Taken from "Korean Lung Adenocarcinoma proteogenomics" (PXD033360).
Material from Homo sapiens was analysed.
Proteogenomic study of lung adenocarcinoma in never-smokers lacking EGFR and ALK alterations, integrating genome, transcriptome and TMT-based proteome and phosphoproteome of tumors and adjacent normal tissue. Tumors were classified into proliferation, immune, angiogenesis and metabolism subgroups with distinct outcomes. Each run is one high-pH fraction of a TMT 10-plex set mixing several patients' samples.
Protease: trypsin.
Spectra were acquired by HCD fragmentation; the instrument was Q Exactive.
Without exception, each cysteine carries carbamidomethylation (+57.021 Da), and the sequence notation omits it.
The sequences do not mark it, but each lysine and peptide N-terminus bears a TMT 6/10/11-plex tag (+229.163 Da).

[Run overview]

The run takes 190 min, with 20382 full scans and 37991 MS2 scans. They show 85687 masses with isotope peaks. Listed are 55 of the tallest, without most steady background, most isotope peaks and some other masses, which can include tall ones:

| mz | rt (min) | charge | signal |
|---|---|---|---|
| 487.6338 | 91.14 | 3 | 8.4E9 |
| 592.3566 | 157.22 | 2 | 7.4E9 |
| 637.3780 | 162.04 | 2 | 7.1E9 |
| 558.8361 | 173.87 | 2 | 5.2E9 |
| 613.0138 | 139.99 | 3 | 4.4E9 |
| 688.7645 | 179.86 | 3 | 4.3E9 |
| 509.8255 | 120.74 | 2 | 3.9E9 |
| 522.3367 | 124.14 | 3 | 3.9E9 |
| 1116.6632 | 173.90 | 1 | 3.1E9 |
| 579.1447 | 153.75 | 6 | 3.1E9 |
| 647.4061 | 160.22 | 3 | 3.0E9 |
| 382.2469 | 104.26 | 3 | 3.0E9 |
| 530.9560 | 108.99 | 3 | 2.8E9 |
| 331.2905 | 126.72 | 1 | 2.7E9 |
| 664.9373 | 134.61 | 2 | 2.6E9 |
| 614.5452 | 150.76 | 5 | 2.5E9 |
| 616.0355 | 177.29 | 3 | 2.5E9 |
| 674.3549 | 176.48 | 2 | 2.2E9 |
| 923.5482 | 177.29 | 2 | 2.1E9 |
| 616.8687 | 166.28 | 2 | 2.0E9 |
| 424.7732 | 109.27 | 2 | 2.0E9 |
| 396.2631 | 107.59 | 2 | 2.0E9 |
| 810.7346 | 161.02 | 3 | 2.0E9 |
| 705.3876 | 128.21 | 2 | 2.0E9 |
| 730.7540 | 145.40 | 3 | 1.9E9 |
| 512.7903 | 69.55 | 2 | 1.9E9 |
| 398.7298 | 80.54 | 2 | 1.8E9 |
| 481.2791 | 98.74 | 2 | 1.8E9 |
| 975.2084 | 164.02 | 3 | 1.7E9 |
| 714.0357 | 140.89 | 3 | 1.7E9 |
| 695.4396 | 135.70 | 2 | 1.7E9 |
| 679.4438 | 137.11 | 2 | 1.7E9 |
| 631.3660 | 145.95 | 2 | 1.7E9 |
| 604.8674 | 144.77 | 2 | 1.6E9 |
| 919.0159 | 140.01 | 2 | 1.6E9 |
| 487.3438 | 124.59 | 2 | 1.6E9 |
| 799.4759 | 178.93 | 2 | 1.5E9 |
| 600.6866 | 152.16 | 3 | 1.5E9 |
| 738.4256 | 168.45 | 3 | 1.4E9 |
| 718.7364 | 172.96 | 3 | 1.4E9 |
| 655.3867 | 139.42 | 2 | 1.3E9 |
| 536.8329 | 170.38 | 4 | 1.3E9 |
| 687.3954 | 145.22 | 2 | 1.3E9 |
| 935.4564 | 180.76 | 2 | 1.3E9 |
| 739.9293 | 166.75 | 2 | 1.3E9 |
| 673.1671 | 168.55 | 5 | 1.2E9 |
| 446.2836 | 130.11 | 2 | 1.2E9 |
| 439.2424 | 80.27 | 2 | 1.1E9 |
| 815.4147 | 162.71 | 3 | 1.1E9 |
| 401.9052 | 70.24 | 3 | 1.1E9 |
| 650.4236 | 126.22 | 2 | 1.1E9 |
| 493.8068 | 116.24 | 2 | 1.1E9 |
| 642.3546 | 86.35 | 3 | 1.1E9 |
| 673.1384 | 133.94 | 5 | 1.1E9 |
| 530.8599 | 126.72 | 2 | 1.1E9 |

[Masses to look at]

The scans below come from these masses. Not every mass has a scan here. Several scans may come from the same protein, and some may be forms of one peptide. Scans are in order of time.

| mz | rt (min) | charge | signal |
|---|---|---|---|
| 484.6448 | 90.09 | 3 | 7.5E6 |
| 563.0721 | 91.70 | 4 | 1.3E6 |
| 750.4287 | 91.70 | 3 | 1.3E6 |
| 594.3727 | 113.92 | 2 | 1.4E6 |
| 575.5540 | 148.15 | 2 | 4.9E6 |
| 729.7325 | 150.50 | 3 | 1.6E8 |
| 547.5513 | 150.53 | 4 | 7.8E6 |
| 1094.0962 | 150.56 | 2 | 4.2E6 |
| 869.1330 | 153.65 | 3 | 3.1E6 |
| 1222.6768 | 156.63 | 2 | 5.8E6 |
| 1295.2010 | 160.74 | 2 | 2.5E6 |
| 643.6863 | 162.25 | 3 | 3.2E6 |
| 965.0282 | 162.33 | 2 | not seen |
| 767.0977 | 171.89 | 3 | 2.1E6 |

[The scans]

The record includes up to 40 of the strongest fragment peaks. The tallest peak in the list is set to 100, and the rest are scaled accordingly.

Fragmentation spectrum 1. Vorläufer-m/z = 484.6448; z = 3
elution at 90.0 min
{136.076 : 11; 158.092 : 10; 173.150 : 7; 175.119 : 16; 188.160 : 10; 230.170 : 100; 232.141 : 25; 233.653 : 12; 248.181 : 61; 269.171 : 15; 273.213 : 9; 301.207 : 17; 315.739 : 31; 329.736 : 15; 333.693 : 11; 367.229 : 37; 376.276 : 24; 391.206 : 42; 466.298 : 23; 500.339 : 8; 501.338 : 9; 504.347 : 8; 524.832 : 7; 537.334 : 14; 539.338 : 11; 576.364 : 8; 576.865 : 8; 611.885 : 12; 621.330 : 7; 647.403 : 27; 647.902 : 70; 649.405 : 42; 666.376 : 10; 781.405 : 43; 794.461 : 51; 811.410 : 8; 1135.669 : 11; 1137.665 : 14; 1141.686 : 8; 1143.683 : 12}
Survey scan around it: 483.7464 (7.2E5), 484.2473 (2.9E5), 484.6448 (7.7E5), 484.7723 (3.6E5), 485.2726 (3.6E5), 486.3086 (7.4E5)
Rank 1: AKPGTYK (95%)
Labelled peaks: 230.170: cleaved tag | 794.461: y5 | 376.276: y1 | 301.207: b1 | 329.736: b2++ | 539.338: y2 | 136.076: immonium Y | 273.213: a1 | 576.865: y6++ 13C | 576.364: y6++

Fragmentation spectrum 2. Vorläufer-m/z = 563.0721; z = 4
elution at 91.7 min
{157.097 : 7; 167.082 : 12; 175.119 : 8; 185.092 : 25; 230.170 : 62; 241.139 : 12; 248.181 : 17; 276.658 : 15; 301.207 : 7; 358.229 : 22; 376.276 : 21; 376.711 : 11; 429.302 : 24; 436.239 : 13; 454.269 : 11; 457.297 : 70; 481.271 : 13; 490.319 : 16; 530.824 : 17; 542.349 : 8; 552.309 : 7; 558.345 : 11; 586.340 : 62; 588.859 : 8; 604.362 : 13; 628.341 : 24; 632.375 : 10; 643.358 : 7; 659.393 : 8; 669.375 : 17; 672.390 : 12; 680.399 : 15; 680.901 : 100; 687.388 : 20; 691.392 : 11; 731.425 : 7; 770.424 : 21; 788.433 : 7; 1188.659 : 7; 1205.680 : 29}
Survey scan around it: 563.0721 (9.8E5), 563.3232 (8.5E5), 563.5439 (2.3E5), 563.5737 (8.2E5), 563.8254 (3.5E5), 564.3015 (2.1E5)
Rank 1: AGVETTTPSKQSNNK (99%)
Labelled peaks: 680.901: y8++ | 457.297: b3 | 230.170: cleaved tag | 586.340: b4 | 185.092: int PS | 429.302: a3 | 358.229: b2 | 770.424: b6-H2O | 376.276: y1 | 687.388: b5 | 669.375: b5-H2O | 490.319: y2 | 604.362: y3 | 672.390: y8-NH3++ | 167.082: int PS-H2O | 454.269: y8+++ | 558.345: a4 | 691.392: y4 | 632.375: y7++ | 588.859: y6++ | 659.393: a5 | 542.349: int PSK | 788.433: b6 | 731.425: y9++ | 301.207: b1 | 157.097: int GV

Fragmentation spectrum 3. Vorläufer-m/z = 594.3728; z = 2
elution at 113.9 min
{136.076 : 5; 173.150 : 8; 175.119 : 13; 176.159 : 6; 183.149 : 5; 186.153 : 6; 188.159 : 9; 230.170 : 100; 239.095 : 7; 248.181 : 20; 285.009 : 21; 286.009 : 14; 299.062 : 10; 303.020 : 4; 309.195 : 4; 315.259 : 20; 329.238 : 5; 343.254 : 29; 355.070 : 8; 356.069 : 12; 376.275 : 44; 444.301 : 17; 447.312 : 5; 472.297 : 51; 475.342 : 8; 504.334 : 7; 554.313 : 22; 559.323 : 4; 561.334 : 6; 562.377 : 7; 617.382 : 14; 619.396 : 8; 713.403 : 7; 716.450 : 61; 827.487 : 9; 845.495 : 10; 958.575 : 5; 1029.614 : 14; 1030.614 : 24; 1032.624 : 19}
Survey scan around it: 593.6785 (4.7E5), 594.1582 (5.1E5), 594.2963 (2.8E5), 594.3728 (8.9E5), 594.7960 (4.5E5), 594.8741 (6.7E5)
Rank 1: LQ(deam)PGSVK (99%)
Labelled peaks: 230.170: cleaved tag | 716.450: y5 | 472.297: b2 | 376.275: y1 | 343.254: b1 | 315.259: a1 | 444.301: a2 | 845.495: y6 | 827.487: y6-H2O | 475.342: y2 | 619.396: y4 | 713.403: b5 | 562.377: y3

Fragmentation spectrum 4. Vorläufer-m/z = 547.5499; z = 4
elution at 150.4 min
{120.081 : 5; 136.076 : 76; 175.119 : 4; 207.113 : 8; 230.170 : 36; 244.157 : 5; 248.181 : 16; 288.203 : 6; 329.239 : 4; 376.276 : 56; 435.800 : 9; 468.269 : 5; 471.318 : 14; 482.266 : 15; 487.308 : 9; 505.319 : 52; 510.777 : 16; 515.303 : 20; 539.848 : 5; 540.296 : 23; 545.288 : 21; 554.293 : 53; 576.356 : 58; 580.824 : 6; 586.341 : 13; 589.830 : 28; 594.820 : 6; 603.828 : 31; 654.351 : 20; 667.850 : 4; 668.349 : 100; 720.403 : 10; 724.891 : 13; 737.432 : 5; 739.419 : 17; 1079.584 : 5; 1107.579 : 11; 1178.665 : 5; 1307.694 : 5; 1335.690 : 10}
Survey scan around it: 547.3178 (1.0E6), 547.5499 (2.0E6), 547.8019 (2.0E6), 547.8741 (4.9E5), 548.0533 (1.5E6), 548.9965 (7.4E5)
Rank 1: RFGFPEGSVELYAEK (99%)
Labelled peaks: 668.349: b10++ | 136.076: immonium Y | 576.356: y3 | 376.276: y1 | 554.293: b8++ | 505.319: y2 | 230.170: cleaved tag | 603.828: b9++ | 545.288: b8-H2O++ | 739.419: y4 | 510.777: b7++ | 482.266: b6++ | 724.891: b11++ | 1107.579: b8 | 720.403: b4-NH3 | 1335.690: b10 | 487.308: y2-H2O | 594.820: b9-H2O++ | 1307.694: a10 | 120.081: immonium F | 737.432: b4 | 1079.584: a8 | 244.157: y2-H2O++

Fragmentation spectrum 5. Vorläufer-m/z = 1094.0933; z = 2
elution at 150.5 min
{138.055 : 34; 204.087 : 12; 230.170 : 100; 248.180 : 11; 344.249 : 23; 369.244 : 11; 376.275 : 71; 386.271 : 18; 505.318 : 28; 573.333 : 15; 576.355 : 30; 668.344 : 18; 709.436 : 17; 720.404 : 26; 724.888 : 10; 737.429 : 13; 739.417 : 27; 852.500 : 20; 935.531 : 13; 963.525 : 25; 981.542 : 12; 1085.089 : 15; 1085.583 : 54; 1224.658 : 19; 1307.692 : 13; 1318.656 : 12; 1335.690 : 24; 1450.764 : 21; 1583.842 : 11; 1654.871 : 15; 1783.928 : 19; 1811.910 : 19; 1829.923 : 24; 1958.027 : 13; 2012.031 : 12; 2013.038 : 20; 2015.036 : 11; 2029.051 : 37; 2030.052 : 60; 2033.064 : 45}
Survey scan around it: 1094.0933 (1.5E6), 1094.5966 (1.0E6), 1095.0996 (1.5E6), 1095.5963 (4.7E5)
Same neutral mass as scan 4, at another charge and at about the same time. Recurring here: that scan's b4, b10, b10++, b11++, y1, y2, y3 and y4.
Rank 1: RFGFPEGSVELYAEK (99%)
Labelled peaks: 230.170: cleaved tag | 376.275: y1 | 1085.583: p-NH3++ | 576.355: y3 | 505.318: y2 | 739.417: y4 | 720.404: b4-NH3 | 963.525: b6 | 1335.690: b10 | 1450.764: y11 | 852.500: y5 | 1783.928: y14-H2O | 1224.658: y9 | 1811.910: b14 | 668.344: b10++ | 386.271: b1 | 709.436: a4 | 573.333: b3-NH3 | 1085.089: p-H2O++ | 737.429: b4 | 935.531: a6 | 1307.692: a10 | 981.542: y6 | 1318.656: b10-NH3 | 724.888: b11++

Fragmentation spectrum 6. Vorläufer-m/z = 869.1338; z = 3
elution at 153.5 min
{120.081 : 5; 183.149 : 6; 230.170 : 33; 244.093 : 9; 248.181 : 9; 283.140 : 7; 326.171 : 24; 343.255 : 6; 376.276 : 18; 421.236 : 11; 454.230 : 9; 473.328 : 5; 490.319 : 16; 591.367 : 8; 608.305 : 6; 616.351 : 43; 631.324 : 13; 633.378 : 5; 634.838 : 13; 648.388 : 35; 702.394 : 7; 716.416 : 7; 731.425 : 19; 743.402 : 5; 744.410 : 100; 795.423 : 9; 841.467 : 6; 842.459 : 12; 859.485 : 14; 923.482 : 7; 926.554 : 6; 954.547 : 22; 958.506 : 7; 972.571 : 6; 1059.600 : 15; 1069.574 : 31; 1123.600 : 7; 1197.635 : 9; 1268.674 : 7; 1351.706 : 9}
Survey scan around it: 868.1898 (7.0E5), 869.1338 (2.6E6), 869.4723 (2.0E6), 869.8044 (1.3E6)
Rank 1: LGTDQPLDQATISLQM(ox)GTNK (99%)
Labelled peaks: 744.410: b5 | 616.351: b4 | 648.388: y4 | 230.170: cleaved tag | 1069.574: b8 | 326.171: int PLD | 954.547: b7 | 731.425: y5-CH4SO | 376.276: y1 | 490.319: y2 | 1059.600: y8-CH4SO | 859.485: y6-CH4SO | 1351.706: b11-H2O | 795.423: y5 | 454.230: int DQPL | 1197.635: b9 | 244.093: int DQ | 591.367: y3 | 716.416: a5 | 1123.600: y8 | 1268.674: b10 | 923.482: y6 | 972.571: y7-CH4SO | 343.255: b1 | 841.467: b6 | 926.554: a7 | 473.328: a3

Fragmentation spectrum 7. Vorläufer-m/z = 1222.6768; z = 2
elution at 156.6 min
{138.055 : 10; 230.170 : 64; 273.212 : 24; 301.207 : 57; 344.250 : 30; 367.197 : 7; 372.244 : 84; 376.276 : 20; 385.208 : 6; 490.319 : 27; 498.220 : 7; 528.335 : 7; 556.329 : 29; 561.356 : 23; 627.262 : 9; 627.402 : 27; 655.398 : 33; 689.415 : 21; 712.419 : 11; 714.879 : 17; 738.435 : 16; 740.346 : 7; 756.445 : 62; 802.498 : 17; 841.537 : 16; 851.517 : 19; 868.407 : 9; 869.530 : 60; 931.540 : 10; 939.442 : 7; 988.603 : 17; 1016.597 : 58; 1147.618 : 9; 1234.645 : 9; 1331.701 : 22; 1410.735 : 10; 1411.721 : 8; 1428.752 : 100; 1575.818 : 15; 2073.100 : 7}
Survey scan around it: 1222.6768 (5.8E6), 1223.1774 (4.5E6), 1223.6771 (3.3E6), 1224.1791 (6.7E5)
Rank 1: AAPSVTLFPPSSEELQANK (99%)
Labelled peaks: 1428.752: y11 | 372.244: b2 | 230.170: cleaved tag | 756.445: b6 | 869.530: b7 | 1016.597: b8 | 301.207: b1 | 655.398: b5 | 344.250: a2 | 556.329: b4 | 490.319: y2 | 627.402: a5 | 273.212: a1 | 561.356: y3 | 1331.701: y10 | 689.415: y4 | 376.276: y1 | 851.517: b7-H2O | 714.879: y11++ | 988.603: a8 | 802.498: y5 | 738.435: b6-H2O | 841.537: a7 | 1575.818: y12 | 931.540: y6 | 1410.735: y11-H2O | 1147.618: y8 | 627.262: int PPSSEE | 1234.645: y9 | 1411.721: y11-NH3 | 498.220: int PPSSE | 528.335: a4 | 2073.100: y17 | 385.208: int PSVT

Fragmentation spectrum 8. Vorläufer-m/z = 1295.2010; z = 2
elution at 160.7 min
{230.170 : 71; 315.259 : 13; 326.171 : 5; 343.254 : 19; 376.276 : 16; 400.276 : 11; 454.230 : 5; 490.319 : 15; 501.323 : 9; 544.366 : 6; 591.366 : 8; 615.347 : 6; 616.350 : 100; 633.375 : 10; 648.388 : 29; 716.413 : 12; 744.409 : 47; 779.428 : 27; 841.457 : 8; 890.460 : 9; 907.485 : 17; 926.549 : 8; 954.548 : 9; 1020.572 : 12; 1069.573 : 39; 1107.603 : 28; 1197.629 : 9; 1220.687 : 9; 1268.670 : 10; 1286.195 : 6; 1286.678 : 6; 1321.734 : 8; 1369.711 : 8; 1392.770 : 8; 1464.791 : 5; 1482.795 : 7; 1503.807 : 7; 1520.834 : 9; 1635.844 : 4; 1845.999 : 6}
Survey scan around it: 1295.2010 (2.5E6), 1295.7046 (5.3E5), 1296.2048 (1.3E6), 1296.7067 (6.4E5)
Against scan 6, this peptide measures about 15.99 Da lighter. The peaks in common include that scan's b7, b8, b9, b10, y1, y2, y3 and y4. Shifted by that mass: that scan's y5 to 779.428, y6 to 907.485, y8 to 1107.603.
Rank 1: LGTDQPLDQATISLQMGTNK (99%)
Labelled peaks: 616.350: b4 | 230.170: cleaved tag | 744.409: b5 | 1069.573: b8 | 648.388: y4 | 1107.603: y8 | 779.428: y5 | 343.254: b1 | 907.485: y6 | 376.276: y1 | 490.319: y2 | 315.259: a1 | 1020.572: y7 | 716.413: a5 | 400.276: b2 | 1268.670: b10 | 954.548: b7 | 501.323: b3 | 1197.629: b9 | 890.460: y6-NH3 | 1520.834: y12 | 1220.687: y9 | 1321.734: y10 | 591.366: y3 | 1392.770: y11 | 1369.711: b11 | 841.457: b6 | 926.549: a7 | 1482.795: b12 | 1503.807: y12-NH3 | 1845.999: y15 | 1286.195: p-H2O++ | 1286.678: p-NH3++ | 454.230: int DQPL | 326.171: int PLD | 1464.791: b12-H2O | 1635.844: y13

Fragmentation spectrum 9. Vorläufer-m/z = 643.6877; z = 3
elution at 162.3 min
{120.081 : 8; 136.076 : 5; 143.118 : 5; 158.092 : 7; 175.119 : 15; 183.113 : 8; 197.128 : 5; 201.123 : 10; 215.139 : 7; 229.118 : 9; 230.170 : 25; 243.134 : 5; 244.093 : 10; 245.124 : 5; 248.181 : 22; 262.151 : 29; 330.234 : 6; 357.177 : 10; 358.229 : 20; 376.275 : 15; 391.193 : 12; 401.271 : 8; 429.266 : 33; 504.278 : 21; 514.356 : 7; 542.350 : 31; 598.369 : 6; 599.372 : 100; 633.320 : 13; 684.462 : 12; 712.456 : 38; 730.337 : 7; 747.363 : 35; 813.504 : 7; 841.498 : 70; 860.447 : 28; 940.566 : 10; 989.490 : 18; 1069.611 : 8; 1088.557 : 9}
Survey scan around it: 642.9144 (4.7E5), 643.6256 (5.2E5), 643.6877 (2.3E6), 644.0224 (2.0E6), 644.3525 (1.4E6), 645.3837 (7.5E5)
Rank 1: QAIGIEVELNEIESR (99%)
Labelled peaks: 599.372: b4 | 841.498: b6 | 712.456: b5 | 747.363: y6 | 429.266: b2 | 542.350: b3 | 262.151: y2 | 860.447: y7 | 230.170: cleaved tag | 504.278: y4 | 358.229: b1 | 989.490: y8 | 175.119: y1 | 633.320: y5 | 684.462: a5 | 391.193: y3 | 357.177: int ELN | 940.566: b7 | 244.093: int NE | 201.123: int EV-CO | 229.118: int EV | 1088.557: y9 | 1069.611: b8 | 401.271: a2 | 215.139: int IE-CO | 813.504: a6 | 730.337: y6-NH3 | 158.092: y1-NH3 | 514.356: a3 | 330.234: a1 | 245.124: y2-NH3 | 243.134: int IE

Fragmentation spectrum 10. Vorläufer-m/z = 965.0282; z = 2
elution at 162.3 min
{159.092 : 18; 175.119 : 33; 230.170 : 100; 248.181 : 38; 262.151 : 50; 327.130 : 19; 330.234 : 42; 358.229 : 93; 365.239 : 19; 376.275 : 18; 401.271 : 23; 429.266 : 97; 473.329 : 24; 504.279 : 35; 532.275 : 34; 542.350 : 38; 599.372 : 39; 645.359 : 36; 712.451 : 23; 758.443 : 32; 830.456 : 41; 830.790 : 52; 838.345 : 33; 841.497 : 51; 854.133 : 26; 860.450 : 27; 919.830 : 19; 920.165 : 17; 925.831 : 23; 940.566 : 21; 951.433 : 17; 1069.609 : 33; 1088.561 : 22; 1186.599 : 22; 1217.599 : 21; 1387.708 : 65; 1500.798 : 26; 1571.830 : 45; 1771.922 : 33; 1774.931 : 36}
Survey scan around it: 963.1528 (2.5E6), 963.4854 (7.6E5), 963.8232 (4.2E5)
The same neutral mass as scan 9, at another charge and at about the same time. The peaks in common include that scan's b6, b7, b8, y1, y2, y4, y7 and y9.
Rank 1: QAIGIEVELNEIESR (99%)
Labelled peaks: 230.170: cleaved tag | 429.266: b2 | 358.229: b1 | 1387.708: y12 | 841.497: b6 | 262.151: y2 | 1571.830: y14 | 330.234: a1 | 599.372: b4 | 542.350: b3 | 504.279: y4 | 1069.609: b8 | 175.119: y1 | 860.450: y7 | 1500.798: y13 | 712.451: b5 | 401.271: a2 | 1088.561: y9 | 940.566: b7 | 1217.599: y10

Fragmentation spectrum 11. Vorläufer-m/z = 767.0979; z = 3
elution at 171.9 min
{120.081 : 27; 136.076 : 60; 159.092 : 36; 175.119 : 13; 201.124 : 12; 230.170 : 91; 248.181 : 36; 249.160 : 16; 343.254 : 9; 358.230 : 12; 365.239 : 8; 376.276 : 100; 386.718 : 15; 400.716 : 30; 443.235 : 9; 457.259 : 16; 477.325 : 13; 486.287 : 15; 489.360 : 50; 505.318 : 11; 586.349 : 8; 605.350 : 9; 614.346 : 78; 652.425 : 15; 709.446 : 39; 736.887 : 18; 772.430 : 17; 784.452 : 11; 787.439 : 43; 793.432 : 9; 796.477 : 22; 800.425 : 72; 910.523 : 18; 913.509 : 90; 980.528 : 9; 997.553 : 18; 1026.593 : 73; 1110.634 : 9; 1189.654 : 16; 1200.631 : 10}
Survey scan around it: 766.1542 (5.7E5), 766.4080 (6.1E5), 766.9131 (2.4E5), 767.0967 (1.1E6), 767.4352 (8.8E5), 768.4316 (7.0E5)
Rank 1: QQQWLLYLSNSGYLK (99%)
Labelled peaks: 376.276: y1 | 230.170: cleaved tag | 913.509: b5 | 614.346: b3 | 1026.593: b6 | 800.425: b4 | 136.076: immonium Y | 489.360: y2 | 709.446: y4 | 159.092: immonium W | 796.477: y5 | 910.523: y6 | 997.553: y7 | 772.430: a4 | 1189.654: b7 | 486.287: b2 | 652.425: y3 | 358.230: b1 | 201.124: int LS | 980.528: y7-NH3 | 1110.634: y8 | 586.349: a3

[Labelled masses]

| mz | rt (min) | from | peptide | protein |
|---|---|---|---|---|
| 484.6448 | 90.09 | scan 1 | AKPGTYK | NOMO1 (or a close relative) |
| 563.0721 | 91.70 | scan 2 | AGVETTTPSKQSNNK | IGLC2 (or a close relative) |
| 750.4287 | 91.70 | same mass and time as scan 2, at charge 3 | AGVETTTPSKQSNNK | IGLC2 (or a close relative) |
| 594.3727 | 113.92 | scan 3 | LQ(deam)PGSVK | CNN1 (or a close relative) |
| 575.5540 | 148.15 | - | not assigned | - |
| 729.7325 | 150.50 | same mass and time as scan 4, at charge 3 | RFGFPEGSVELYAEK | RPS3 |
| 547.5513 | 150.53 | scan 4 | RFGFPEGSVELYAEK | RPS3 |
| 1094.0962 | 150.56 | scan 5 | RFGFPEGSVELYAEK | RPS3 |
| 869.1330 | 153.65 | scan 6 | LGTDQPLDQATISLQM(ox)GTNK | CNN1 |
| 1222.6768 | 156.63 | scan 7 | AAPSVTLFPPSSEELQANK | IGLC2 (or a close relative) |
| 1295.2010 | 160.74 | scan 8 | LGTDQPLDQATISLQMGTNK | CNN1 |
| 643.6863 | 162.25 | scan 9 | QAIGIEVELNEIESR | NUP205 |
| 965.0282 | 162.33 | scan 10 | QAIGIEVELNEIESR | NUP205 |
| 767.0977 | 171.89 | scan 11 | QQQWLLYLSNSGYLK | NUP205 |

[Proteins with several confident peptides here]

- Scans 2 and 7: 2 peptides of Immunoglobulin lambda constant 2 (IGLC2, P0DOY2). These scans cover residues 5-23 and 51-65 of its 106 residues. Each could also come from a close relative.
- Scans 3, 6 and 8: 2 peptides of Calponin-1 (CNN1, P51911). These scans cover residues 67-73 and 193-212 of its 297 residues. 1 of the peptides could also come from a close relative.
- Scans 9, 10 and 11: 2 peptides of Nuclear pore complex protein Nup205 (NUP205, Q92621). These scans cover residues 683-697 and 1509-1523 of its 2012 residues.